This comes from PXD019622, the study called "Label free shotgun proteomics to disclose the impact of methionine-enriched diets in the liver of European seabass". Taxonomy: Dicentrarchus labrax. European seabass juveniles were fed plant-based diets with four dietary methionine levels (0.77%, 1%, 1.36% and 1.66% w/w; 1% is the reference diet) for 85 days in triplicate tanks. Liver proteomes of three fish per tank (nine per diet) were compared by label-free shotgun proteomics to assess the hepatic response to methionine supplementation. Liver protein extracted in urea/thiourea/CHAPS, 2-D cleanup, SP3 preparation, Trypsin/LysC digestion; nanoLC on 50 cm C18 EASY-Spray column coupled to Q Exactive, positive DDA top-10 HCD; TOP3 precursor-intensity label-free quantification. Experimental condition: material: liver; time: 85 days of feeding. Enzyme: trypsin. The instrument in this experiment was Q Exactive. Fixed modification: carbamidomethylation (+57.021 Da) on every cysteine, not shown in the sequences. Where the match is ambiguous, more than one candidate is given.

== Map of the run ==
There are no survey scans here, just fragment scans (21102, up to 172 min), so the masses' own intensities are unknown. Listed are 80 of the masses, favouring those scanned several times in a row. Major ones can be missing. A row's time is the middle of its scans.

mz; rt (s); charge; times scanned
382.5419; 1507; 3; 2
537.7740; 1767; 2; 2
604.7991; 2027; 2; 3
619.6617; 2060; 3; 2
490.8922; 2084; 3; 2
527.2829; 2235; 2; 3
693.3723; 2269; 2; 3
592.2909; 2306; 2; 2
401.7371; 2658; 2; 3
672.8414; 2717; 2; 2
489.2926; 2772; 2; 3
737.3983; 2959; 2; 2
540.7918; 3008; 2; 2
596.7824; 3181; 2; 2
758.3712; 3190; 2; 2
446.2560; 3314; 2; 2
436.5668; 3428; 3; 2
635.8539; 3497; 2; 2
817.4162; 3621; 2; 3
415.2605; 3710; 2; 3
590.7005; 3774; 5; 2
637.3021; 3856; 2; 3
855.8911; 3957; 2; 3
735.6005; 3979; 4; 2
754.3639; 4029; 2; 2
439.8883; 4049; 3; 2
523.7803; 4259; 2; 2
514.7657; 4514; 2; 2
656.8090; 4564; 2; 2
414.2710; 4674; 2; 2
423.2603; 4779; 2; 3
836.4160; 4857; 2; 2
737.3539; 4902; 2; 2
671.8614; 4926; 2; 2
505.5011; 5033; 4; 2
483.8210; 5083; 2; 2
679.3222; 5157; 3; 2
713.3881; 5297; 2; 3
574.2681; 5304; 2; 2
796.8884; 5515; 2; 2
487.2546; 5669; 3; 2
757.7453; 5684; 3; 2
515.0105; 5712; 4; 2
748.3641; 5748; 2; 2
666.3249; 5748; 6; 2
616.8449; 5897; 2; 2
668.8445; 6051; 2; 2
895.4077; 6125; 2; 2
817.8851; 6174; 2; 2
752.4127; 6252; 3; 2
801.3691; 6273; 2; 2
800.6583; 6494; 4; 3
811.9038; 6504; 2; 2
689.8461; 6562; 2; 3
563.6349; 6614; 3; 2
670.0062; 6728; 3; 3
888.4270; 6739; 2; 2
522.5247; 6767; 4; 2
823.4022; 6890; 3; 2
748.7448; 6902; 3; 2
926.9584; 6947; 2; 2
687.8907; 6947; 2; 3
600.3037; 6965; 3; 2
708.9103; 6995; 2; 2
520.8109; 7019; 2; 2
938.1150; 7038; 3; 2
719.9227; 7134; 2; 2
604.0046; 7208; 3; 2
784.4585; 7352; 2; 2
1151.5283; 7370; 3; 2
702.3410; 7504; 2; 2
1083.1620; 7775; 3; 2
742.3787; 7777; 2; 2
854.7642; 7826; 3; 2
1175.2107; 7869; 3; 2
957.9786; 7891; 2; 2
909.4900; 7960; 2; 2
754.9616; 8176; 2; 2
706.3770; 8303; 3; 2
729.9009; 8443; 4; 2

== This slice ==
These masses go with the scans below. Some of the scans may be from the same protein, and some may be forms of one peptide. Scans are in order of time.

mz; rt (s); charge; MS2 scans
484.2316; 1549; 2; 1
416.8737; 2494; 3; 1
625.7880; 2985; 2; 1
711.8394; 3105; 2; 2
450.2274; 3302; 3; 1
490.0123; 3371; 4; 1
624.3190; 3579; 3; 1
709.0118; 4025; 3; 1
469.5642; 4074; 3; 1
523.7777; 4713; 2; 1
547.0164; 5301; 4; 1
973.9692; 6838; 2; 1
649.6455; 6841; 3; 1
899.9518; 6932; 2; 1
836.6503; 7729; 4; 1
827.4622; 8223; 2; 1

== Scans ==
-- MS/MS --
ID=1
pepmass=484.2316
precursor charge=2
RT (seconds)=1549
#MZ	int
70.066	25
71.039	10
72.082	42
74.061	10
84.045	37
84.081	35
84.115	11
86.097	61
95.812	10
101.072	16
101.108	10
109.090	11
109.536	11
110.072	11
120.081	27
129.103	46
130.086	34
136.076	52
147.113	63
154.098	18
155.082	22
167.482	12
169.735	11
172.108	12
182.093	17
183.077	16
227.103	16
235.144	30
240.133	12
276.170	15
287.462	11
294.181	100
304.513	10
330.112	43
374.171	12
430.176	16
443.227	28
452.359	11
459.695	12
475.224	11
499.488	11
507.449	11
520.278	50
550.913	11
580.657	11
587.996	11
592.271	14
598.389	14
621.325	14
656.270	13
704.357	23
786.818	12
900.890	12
Possible identities:
#1 QAM[Oxidation]TPEFK 0.99
Protein: Serine hydroxymethyltransferase (A0A8P4GJ62)
Peak annotations: 294.181 y2+, 147.113 y1+, 520.278 y4+, 129.103 y1-H2O+, 330.112 b3-NH3+, 84.045 immonium E-H2O, 84.081 immonium K-NH3, 130.086 y1-NH3+, 120.081 immonium F, 70.066 immonium P, 704.357 y6-CH4SO+, 182.093 b2-H2O+, 430.176 b4-H2O+, 183.077 b2-NH3+, 101.072 a1+, 276.170 y2-H2O+, 621.325 y5+, 656.270 b6-H2O+, 172.108 a2+, 374.171 internal PEF, 475.224 p-H2O++, 74.061 immonium T, 101.108 immonium K

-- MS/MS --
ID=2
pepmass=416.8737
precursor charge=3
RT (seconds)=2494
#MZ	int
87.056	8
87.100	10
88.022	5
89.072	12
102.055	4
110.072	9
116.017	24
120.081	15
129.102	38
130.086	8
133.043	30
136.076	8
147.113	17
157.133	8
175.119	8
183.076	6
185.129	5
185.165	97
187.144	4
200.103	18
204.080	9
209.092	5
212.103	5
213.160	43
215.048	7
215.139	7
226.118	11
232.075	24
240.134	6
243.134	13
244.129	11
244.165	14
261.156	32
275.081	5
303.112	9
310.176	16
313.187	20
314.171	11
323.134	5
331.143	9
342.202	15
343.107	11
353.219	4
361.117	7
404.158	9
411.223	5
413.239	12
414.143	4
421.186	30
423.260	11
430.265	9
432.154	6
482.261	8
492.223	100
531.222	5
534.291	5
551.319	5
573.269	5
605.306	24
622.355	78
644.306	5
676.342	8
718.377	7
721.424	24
Possible identities:
#1 VLEACAIACNK 0.99
Protein: Serine hydroxymethyltransferase (A0A8P4GJ62)
Peak annotations: 492.223 y4+, 185.165 a2+, 213.160 b2+, 129.102 y1-H2O+, 261.156 y2+, 133.043 immonium C(cam), 421.186 y3+, 605.306 y5+, 232.075 internal AC, 147.113 y1+, 342.202 b3+, 243.134 internal LE, 413.239 b4+, 314.171 internal LEA, 343.107 internal EAC-H2O, 244.129 y2-NH3+, 404.158 y3-NH3+, 204.080 internal AC-CO, 303.112 internal ACA, 87.056 immonium N, 130.086 y1-NH3+, 157.133 internal AI-CO, 676.342 y6+, 215.139 internal LE-CO, 361.117 internal EAC, 432.154 internal EACA, 275.081 internal CN, 185.129 internal AI, 644.306 b6+, 573.269 b5+, 102.055 immonium E
Apparently also in the isolation window: LVAQLYK, charge 2, m/z 417.76; its peaks: 310.176 y2+, 423.260 y3+, 551.319 y4+, 622.355 y5+, 721.424 y6+

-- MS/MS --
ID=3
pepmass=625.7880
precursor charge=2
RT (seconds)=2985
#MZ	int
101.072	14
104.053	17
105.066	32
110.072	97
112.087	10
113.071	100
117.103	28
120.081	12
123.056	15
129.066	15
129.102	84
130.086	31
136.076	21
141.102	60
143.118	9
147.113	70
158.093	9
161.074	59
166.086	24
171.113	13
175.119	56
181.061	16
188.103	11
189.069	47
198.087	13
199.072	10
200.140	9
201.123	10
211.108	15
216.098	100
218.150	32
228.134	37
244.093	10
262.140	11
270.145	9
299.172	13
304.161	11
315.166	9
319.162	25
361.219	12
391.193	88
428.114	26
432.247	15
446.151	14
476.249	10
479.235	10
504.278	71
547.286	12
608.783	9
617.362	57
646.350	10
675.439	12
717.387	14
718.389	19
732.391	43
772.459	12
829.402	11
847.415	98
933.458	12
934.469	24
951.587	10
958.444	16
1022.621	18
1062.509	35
Possible identities:
#1 GMSQDDLISER 0.99
Protein: Stomatin (EPB72)-like 3b (stoml3b, A0A8C4H4Y3)
Peak annotations: 847.415 y7+, 391.193 y3+, 504.278 y4+, 161.074 a2+, 617.362 y5+, 175.119 y1+, 189.069 b2+, 732.391 y6+, 1062.509 y9+, 104.053 immonium M, 958.444 y8-NH3+, 101.072 immonium Q, 446.151 internal SQDD, 829.402 y7-H2O+, 304.161 y2+, 479.235 y8-H2O++, 112.087 immonium R-NH3, 158.093 y1-NH3+

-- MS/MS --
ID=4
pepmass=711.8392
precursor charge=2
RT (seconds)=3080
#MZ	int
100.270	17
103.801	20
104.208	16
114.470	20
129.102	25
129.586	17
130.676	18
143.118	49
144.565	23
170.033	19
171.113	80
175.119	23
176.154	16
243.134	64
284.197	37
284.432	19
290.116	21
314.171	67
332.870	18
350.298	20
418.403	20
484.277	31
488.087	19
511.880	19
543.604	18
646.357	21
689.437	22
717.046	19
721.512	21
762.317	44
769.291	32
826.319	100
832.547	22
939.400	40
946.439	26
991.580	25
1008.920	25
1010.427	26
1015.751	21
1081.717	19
Possible identities:
#1 AVLEALGSCM[Oxidation]NNK 0.99
Protein: Serine hydroxymethyltransferase (A0A8P4GJ62)
Peak annotations: 826.319 y7+, 171.113 b2+, 314.171 internal LEA, 143.118 a2+, 762.317 y7-CH4SO+, 939.400 y8+, 284.197 b3+, 769.291 y6+, 484.277 b5+, 946.439 y9-CH4SO+, 129.102 y1-H2O+

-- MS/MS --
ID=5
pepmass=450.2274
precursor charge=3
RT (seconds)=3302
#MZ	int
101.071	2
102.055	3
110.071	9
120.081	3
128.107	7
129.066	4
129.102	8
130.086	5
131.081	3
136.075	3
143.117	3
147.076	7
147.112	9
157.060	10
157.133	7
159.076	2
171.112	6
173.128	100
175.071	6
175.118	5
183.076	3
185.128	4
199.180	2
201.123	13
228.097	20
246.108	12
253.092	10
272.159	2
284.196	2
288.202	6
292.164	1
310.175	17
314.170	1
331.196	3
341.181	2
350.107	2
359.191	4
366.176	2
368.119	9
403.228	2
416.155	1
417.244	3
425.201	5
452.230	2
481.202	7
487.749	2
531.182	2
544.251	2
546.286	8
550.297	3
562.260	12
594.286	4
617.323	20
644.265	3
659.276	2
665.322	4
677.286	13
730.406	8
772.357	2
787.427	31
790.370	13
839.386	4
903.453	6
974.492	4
Possible identities:
#1 SLSSALIDHDYK 0.90
Protein: Serine hydroxymethyltransferase (A0A8P4GJ62)
Peak annotations: 173.128 a2+, 228.097 internal SSA-H2O, 310.175 y2+, 201.123 b2+, 790.370 y6+, 677.286 y5+, 246.108 internal SSA, 562.260 y4+, 253.092 internal DH, 157.060 internal SS-H2O, 368.119 internal DHD, 110.071 immonium H, 147.112 y1+, 129.102 y1-H2O+, 481.202 internal IDHD, 157.133 internal AL-CO, 147.076 y2-NH3++, 903.453 y7+, 175.071 internal SS, 425.201 y3+, 130.086 y1-NH3+, 185.128 internal AL, 359.191 internal LSSA, 974.492 y8+, 136.075 immonium Y, 131.081 internal SA-CO, 159.076 internal SA, 531.182 internal DHDY, 272.159 internal SAL, 366.176 internal IDH, 772.357 y6-H2O+, 659.276 y5-H2O+, 452.230 y7++, 544.251 y4-H2O+, 487.749 y8++, 416.155 internal HDY, 292.164 y2-H2O+

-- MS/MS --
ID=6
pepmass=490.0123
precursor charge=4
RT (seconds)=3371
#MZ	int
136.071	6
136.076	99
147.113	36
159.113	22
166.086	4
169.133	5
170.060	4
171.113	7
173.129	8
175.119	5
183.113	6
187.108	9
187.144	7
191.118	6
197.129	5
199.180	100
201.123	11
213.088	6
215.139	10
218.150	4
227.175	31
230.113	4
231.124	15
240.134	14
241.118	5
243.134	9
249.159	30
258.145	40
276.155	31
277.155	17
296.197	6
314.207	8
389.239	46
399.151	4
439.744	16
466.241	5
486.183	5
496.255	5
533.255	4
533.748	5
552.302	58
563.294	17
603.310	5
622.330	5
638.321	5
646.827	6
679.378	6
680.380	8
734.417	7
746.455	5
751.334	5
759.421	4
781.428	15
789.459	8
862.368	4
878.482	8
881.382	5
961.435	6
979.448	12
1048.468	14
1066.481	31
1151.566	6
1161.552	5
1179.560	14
Possible identities:
#1 IISVEKHPDADSLYLEK 0.99
Protein: Tyrosine--tRNA ligase (yars1, A0A8C4F954)
Peak annotations: 199.180 a2+, 136.076 immonium Y, 552.302 y4+, 389.239 y3+, 258.145 y2-H2O+, 147.113 y1+, 227.175 b2+, 276.155 y2+, 249.159 internal LY-CO, 159.113 internal SV-CO, 277.155 internal LY, 201.123 internal IS, 215.139 internal LE-CO, 243.134 internal LE, 187.108 internal SV, 173.129 internal IS-CO, 314.207 b3+, 789.459 b7-H2O+, 213.088 internal PD, 183.113 internal IS-H2O, 646.827 b12++, 296.197 b3-H2O+, 486.183 internal PDADS, 603.310 b11++, 399.151 internal PDAD

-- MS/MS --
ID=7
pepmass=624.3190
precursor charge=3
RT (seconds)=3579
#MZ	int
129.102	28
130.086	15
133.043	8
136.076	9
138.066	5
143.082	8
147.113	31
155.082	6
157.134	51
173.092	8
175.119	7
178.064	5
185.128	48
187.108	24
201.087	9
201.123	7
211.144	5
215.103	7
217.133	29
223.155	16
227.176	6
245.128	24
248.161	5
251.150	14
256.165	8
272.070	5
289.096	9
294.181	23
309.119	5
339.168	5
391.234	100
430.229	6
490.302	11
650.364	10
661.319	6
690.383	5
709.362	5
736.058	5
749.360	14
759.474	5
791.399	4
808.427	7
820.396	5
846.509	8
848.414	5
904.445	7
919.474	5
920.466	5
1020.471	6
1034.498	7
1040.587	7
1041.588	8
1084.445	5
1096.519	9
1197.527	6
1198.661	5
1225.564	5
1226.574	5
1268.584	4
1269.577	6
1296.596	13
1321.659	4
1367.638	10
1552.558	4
Possible identities:
#1 LAAECQSAGHSGVLVPFK 0.99
Protein: Dehydrogenase/reductase SDR family member 11 (LOC127362485, A0A8C4IE19)
Peak annotations: 391.234 y3+, 157.134 a2+, 185.128 b2+, 147.113 y1+, 217.133 internal PF-CO, 129.102 y1-H2O+, 245.128 internal PF, 294.181 y2+, 130.086 y1-NH3+, 490.302 y4+, 201.087 internal AE, 289.096 internal CQ, 846.509 y8+, 173.092 internal AE-CO, 256.165 b3+, 1041.588 y10+ isotope, 133.043 immonium C(cam), 143.082 internal AA, 1040.587 y10+, 1198.661 y12+, 759.474 y7+

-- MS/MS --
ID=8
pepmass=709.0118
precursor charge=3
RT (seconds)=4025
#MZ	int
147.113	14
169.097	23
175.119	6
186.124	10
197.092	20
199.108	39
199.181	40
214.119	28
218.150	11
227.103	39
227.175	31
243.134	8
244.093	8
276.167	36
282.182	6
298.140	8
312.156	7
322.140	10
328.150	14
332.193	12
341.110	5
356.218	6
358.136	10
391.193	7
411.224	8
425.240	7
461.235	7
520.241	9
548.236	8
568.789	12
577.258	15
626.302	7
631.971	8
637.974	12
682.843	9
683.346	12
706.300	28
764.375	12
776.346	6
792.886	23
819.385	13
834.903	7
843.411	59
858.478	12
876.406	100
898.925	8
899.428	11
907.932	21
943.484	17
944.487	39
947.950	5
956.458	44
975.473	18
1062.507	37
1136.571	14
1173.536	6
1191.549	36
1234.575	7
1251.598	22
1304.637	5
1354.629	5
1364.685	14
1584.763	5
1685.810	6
Possible identities:
#1 VNPETGYIDYDRLQENAK 0.99
Protein: Serine hydroxymethyltransferase (A0A8P4GJ62)
Peak annotations: 843.411 y14++, 956.458 y16++, 214.119 b2+, 792.886 y13++, 1251.598 y10+, 907.932 y15++, 197.092 b2-NH3+, 1136.571 y9+, 328.150 internal PET, 1364.685 y11+, 147.113 y1+, 568.789 y9++, 637.974 y16+++, 764.375 y12++, 683.346 y11++ isotope, 858.478 y7+, 332.193 y3+, 218.150 y2+, 899.428 y15-H2O++ isotope, 322.140 internal TGY, 186.124 a2+, 682.843 y11++, 898.925 y15-H2O++, 548.236 internal PETGY, 626.302 y10++, 1234.575 y10-NH3+, 461.235 y4+, 834.903 y14-NH3++, 1685.810 y14+, 947.950 y16-NH3++, 1584.763 y13+
Apparently also in the isolation window: ILESVGIEADDTR, charge 2, m/z 709.36; its peaks: 175.119 y1+, 227.175 b2+, 276.167 y2+, 356.218 b3+, 391.193 y3+, 577.258 y5+, 706.300 y6+, 819.385 y7+, 876.406 y8+, 975.473 y9+, 1062.507 y10+, 1191.549 y11+, 1304.637 y12+

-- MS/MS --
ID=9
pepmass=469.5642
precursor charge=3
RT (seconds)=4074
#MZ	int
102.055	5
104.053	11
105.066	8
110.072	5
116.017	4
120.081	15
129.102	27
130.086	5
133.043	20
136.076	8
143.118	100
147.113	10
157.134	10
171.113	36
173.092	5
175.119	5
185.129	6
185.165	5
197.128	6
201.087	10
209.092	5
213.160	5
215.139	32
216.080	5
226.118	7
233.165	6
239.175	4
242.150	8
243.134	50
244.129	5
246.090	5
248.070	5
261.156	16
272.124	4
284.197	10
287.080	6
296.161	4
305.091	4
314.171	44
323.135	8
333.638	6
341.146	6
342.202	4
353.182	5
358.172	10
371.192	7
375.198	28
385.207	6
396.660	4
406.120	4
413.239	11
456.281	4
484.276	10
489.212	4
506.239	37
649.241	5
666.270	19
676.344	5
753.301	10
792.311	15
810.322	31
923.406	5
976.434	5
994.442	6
Compared with scan 4, the neutral mass is about 15.99 Da lighter. Shared peaks include that scan's b2+, b3+ and b5+. Shifted by that mass: scan 4's y6+ to 753.301, y7+ to 810.322, y8+ to 923.406.
Possible identities:
#1 AVLEALGSCMNNK 0.99
Protein: Serine hydroxymethyltransferase (A0A8P4GJ62)
Peak annotations: 143.118 a2+, 243.134 internal LE, 314.171 internal LEA, 506.239 y4+, 171.113 b2+, 215.139 internal LE-CO, 810.322 y7+, 375.198 y3+, 129.102 y1-H2O+, 133.043 immonium C(cam), 666.270 y5+, 261.156 y2+, 792.311 y7-H2O+, 413.239 b4+, 104.053 immonium M, 284.197 b3+, 157.134 internal AL-CO, 201.087 internal EA, 358.172 y3-NH3+, 484.276 b5+, 147.113 y1+, 753.301 y6+, 242.150 internal ALG, 371.192 internal EALG, 994.442 y9+, 185.129 internal AL, 333.638 y5++, 287.080 internal GSC-H2O, 244.129 y2-NH3+, 130.086 y1-NH3+, 248.070 internal SC, 102.055 immonium E, 185.165 internal VL-CO, 923.406 y8+, 649.241 y5-NH3+, 246.090 internal MN, 173.092 internal EA-CO, 213.160 internal VL, 976.434 y9-H2O+, 396.660 y7-H2O++, 296.161 internal LEA-H2O, 489.212 y4-NH3+, 406.120 internal CMN, 305.091 internal GSC, 342.202 internal VLE, 456.281 a5+

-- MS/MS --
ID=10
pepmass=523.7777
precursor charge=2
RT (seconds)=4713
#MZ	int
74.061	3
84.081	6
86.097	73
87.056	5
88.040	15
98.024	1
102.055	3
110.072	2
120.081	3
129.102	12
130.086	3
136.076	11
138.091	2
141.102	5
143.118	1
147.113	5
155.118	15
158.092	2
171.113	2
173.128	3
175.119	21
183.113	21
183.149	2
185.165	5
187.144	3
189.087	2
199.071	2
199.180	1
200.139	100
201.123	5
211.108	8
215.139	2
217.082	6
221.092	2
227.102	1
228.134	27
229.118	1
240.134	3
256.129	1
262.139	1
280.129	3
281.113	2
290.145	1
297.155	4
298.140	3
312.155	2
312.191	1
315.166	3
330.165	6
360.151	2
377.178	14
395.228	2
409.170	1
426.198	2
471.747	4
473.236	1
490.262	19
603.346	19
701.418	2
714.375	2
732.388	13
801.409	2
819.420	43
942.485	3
Possible identities:
#1 NLSELLSDR 0.99
Protein: Stomatin (EPB72)-like 3b (stoml3b, A0A8C4H4Y3)
Peak annotations: 200.139 a2+, 86.097 immonium L/I, 819.420 y7+, 228.134 b2+, 175.119 y1+, 183.113 internal LS-H2O, 603.346 y5+, 490.262 y4+, 88.040 immonium D, 377.178 y3+, 732.388 y6+, 211.108 b2-NH3+, 330.165 internal LSE, 217.082 internal SE, 87.056 a1+, 201.123 internal LS, 297.155 b3-H2O+, 173.128 internal LS-CO, 102.055 immonium E, 298.140 b3-NH3+, 315.166 b3+, 312.155 internal LSE-H2O, 801.409 y7-H2O+, 426.198 b4-H2O+, 158.092 y1-NH3+, 360.151 y3-NH3+, 189.087 internal SE-CO, 199.071 internal SE-H2O, 714.375 y6-H2O+, 473.236 y4-NH3+, 290.145 y2+

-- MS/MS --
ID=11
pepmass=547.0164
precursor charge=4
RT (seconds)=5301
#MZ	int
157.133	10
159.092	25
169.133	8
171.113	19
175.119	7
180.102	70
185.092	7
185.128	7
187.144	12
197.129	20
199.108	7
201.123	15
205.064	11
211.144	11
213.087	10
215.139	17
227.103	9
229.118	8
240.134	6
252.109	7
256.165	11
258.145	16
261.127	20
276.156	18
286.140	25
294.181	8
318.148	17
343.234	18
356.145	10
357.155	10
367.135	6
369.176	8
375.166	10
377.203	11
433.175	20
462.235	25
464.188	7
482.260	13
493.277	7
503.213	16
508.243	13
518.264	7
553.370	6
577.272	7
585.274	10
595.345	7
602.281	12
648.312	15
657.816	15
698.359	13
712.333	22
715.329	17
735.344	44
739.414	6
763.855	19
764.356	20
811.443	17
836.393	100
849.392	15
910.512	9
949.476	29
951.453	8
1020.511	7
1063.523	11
Possible identities:
#1 IM[Oxidation]GLDLPDGGHLTHGFMTEK 0.99
Protein: Serine hydroxymethyltransferase (A0A8P4GJ62)
Peak annotations: 180.102 y3-H2O++, 286.140 internal GLD, 712.333 y6+, 261.127 b2+, 197.129 b2-CH4SO+, 764.356 y14++ isotope, 433.175 internal M[Oxidation]GLD, 763.855 y14++, 276.156 y2+, 318.148 b3+, 715.329 y13++, 258.145 y2-H2O+, 657.816 y12++, 849.392 y7+, 482.260 b5-CH4SO+, 508.243 y4+, 377.203 y3+, 1063.523 y9+, 577.272 internal PDGGHL, 464.188 internal PDGGH, 252.109 internal GGH, 595.345 b6-CH4SO+, 367.135 internal DGGH
Apparently also in the isolation window: AAITSWWEK, charge 2, m/z 546.28; its peaks: 256.165 b3+, 462.235 y3+, 648.312 y4+, 735.344 y5+, 836.393 y6+, 949.476 y7+, 1020.511 y8+

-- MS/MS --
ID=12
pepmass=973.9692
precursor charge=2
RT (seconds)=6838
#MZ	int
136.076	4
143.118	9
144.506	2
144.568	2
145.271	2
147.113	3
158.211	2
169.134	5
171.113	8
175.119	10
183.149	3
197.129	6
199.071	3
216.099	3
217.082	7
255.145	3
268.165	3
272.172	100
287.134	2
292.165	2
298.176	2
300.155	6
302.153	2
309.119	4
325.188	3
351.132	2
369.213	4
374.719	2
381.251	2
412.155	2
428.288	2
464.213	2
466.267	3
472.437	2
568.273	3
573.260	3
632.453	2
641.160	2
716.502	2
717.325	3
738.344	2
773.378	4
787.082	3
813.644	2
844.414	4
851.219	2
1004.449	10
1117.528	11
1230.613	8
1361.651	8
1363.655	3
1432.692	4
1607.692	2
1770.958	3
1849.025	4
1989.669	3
Possible identities:
#1 GIESQAMLLCASIEGDPR 0.99
Protein: Tyrosine--tRNA ligase (yars1, A0A8C4F954)
Peak annotations: 272.172 y2+, 1117.528 y10+, 175.119 y1+, 1004.449 y9+, 143.118 a2+, 1361.651 y12+, 171.113 b2+, 1230.613 y11+, 217.082 internal ES, 300.155 b3+, 844.414 y8+, 1432.692 y13+, 773.378 y7+, 199.071 internal ES-H2O, 573.260 y5+, 255.145 y2-NH3+, 717.325 b7+, 568.273 b6-H2O+, 216.099 internal SQ, 287.134 internal SQA

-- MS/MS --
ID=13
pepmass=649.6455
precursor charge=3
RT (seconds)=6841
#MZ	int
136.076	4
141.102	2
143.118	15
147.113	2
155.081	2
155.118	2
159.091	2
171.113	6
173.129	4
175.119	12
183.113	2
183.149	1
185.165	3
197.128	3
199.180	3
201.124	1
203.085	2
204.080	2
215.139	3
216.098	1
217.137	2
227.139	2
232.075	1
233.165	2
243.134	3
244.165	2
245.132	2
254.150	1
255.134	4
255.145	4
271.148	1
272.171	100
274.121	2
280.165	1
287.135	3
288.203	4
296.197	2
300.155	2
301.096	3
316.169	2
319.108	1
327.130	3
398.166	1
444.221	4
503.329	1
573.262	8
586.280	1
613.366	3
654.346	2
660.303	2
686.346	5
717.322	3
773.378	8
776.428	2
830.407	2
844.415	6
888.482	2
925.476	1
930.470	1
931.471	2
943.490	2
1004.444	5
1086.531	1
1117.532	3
The same neutral mass as scan 12, in a different charge state and at about the same time. Recurring here: scan 12's b7+, y1+, y2+, y5+, y7+, y8+, y9+ and y10+.
Possible identities:
#1 GIESQAMLLCASIEGDPR 0.99
Protein: Tyrosine--tRNA ligase (yars1, A0A8C4F954)
Peak annotations: 272.171 y2+, 143.118 a2+, 175.119 y1+, 773.378 y7+, 573.262 y5+, 171.113 b2+, 844.415 y8+, 686.346 y6+, 1004.444 y9+, 173.129 internal SI-CO, 444.221 y4+, 255.145 y2-NH3+, 301.096 internal CAS-H2O, 287.135 y5++, 717.322 b7+, 215.139 internal IE-CO, 243.134 internal IE, 1117.532 y10+, 316.169 internal AML, 830.407 b8+, 300.155 b3+, 943.490 b9+, 203.085 internal AM, 204.080 internal CA-CO, 245.132 internal ML, 274.121 internal LC, 217.137 internal ML-CO, 183.113 internal SI-H2O, 319.108 internal CAS, 216.098 internal SQ, 586.280 b6+, 925.476 b9-H2O+, 232.075 internal CA, 201.124 internal SI

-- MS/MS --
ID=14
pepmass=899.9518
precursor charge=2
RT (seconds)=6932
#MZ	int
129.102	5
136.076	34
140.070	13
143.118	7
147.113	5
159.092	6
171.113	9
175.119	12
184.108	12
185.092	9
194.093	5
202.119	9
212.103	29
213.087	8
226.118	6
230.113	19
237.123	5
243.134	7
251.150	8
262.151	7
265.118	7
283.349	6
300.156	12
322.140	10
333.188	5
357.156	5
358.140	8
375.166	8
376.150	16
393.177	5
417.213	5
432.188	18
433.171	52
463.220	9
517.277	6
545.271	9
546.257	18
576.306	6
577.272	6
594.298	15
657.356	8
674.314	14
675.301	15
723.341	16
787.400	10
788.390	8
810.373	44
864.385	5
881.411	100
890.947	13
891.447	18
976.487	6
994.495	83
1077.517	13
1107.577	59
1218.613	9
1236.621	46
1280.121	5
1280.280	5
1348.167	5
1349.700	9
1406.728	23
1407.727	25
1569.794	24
Possible identities:
#1 QTYGLELIASENFASR 0.99
Protein: Serine hydroxymethyltransferase (A0A8P4GJ62)
Peak annotations: 881.411 y8+, 994.495 y9+, 1107.577 y10+, 433.171 b4-NH3+, 1236.621 y11+, 810.373 y7+, 136.076 immonium Y, 212.103 b2-H2O+, 1407.727 y13+ isotope, 1569.794 y14+, 1406.728 y13+, 230.113 b2+, 891.447 p-H2O++ isotope, 546.257 b5-NH3+, 432.188 b4-H2O+, 723.341 y6+, 376.150 b3-NH3+, 675.301 b6-NH3+, 594.298 y5+, 674.314 b6-H2O+, 890.947 p-H2O++, 175.119 y1+, 300.156 internal GLE, 787.400 b7-H2O+, 322.140 internal TYG, 1218.613 y11-H2O+, 1349.700 y12+, 545.271 b5-H2O+, 202.119 a2+, 463.220 internal YGLE, 171.113 internal GL, 213.087 b2-NH3+, 375.166 b3-H2O+, 243.134 internal LE, 143.118 internal GL-CO, 265.118 internal TY, 262.151 y2+, 577.272 y5-NH3+, 976.487 y9-H2O+, 864.385 y8-NH3+, 237.123 internal TY-CO, 393.177 b3+, 333.188 y3+

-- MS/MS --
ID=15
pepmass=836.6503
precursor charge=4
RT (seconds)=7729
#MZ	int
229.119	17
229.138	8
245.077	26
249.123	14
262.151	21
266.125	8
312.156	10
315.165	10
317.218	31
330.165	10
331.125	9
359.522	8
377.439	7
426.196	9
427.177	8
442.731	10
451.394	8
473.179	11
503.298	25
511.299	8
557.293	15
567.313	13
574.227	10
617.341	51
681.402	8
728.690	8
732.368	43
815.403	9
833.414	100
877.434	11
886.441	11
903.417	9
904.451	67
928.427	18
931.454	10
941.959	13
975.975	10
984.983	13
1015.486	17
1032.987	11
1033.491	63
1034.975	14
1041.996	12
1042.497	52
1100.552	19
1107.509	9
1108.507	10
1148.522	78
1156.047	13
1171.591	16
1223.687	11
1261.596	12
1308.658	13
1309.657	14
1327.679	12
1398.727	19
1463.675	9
Possible identities:
#1 NLSELLSDREGIAHSMQSNLDEATDNWGIK 0.99
Protein: Stomatin (EPB72)-like 3b (stoml3b, A0A8C4H4Y3)
Peak annotations: 833.414 y7+, 1148.522 y10+, 904.451 y8+, 1033.491 y9+, 617.341 y5+, 732.368 y6+, 317.218 y3+, 245.077 internal DE, 503.298 y4+, 1398.727 b13+, 229.119 internal LD, 1015.486 y9-H2O+, 557.293 b5+, 984.983 b18++, 1156.047 b21++, 1041.996 b19++, 1327.679 b12+, 1261.596 y11+, 886.441 y8-H2O+, 1032.987 b19-H2O++, 877.434 b16++, 473.179 internal DNWG, 312.156 internal LSE-H2O, 330.165 internal LSE, 315.165 b3+, 975.975 b18-H2O++, 331.125 internal TDN, 815.403 y7-H2O+, 426.196 b4-H2O+, 427.177 b4-NH3+

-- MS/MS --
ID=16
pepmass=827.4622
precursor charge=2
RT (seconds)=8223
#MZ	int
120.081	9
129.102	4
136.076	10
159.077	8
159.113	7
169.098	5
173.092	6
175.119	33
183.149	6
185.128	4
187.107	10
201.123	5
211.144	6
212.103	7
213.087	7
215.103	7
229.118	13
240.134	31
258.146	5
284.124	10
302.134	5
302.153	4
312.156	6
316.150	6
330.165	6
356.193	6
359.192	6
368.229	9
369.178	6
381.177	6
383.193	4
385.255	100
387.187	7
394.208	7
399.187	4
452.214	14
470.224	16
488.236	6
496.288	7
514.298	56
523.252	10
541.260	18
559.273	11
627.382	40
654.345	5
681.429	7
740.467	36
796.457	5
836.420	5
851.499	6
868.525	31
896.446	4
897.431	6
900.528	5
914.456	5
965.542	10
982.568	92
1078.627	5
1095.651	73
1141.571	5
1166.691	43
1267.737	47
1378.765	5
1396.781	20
Possible identities:
#1 ASVETALNQLLEPIR 0.99
Protein: Tyrosine--tRNA ligase (yars1, A0A8C4F954)
Peak annotations: 385.255 y3+, 982.568 y8+, 1095.651 y9+, 514.298 y4+, 1267.737 y11+, 1166.691 y10+, 627.382 y5+, 740.467 y6+, 175.119 y1+, 868.525 y7+, 240.134 b3-H2O+, 1396.781 y12+, 541.260 b6-H2O+, 470.224 b5-H2O+, 229.118 internal VE, 559.273 b6+, 187.107 internal SV, 284.124 internal ETA-H2O, 965.542 y8-NH3+, 368.229 y3-NH3+, 159.077 b2+, 496.288 y4-H2O+, 387.187 b4+, 159.113 internal SV-CO, 851.499 y7-NH3+, 488.236 b5+, 356.193 internal LNQ, 173.092 internal TA, 359.192 a4+, 183.149 internal PI-CO, 330.165 internal VET, 312.156 internal VET-H2O, 316.150 internal SVE, 369.178 b4-H2O+, 897.431 b9-NH3+, 211.144 internal PI, 302.134 internal ETA, 201.123 internal VE-CO, 654.345 b7-H2O+, 258.146 b3+, 914.456 b9+, 1378.765 y12-H2O+, 169.098 internal SV-H2O, 1078.627 y9-NH3+, 896.446 b9-H2O+, 185.128 internal AL

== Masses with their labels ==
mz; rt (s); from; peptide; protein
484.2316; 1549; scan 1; QAM[Oxidation]TPEFK; Serine hydroxymethyltransferase (A0A8P4GJ62)
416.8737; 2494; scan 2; VLEACAIACNK; Serine hydroxymethyltransferase (A0A8P4GJ62)
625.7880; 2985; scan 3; GMSQDDLISER; stoml3b
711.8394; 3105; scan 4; AVLEALGSCM[Oxidation]NNK; Serine hydroxymethyltransferase (A0A8P4GJ62)
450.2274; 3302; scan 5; SLSSALIDHDYK; Serine hydroxymethyltransferase (A0A8P4GJ62)
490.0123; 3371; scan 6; IISVEKHPDADSLYLEK; yars1
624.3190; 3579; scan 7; LAAECQSAGHSGVLVPFK; Dehydrogenase/reductase SDR family member 11 (A0A8C4IE19)
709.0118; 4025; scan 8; VNPETGYIDYDRLQENAK; Serine hydroxymethyltransferase (A0A8P4GJ62)
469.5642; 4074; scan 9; AVLEALGSCMNNK; Serine hydroxymethyltransferase (A0A8P4GJ62)
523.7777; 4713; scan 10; NLSELLSDR; stoml3b
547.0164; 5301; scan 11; IM[Oxidation]GLDLPDGGHLTHGFMTEK; Serine hydroxymethyltransferase (A0A8P4GJ62)
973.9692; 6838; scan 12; GIESQAMLLCASIEGDPR; yars1
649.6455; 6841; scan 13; GIESQAMLLCASIEGDPR; yars1
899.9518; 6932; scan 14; QTYGLELIASENFASR; Serine hydroxymethyltransferase (A0A8P4GJ62)
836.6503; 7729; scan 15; NLSELLSDREGIAHSMQSNLDEATDNWGIK; stoml3b
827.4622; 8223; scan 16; ASVETALNQLLEPIR; yars1

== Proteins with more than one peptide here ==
- Scans 1, 2, 4, 5, 8, 9, 11 and 14: 7 peptides of Serine hydroxymethyltransferase (A0A8P4GJ62). These scans cover residues 46-74, 140-159, 176-193, 319-326, 338-349 and 377-387 of its 485 residues.
- Scans 3, 10 and 15: 3 peptides of Stomatin (EPB72)-like 3b (stoml3b, A0A8C4H4Y3). These scans cover residues 14-24 and 160-189 of its 283 residues.
- Scans 6, 12, 13 and 16: 3 peptides of Tyrosine--tRNA ligase (yars1, A0A8C4F954). These scans cover residues 311-325, 381-397 and 439-456 of its 534 residues.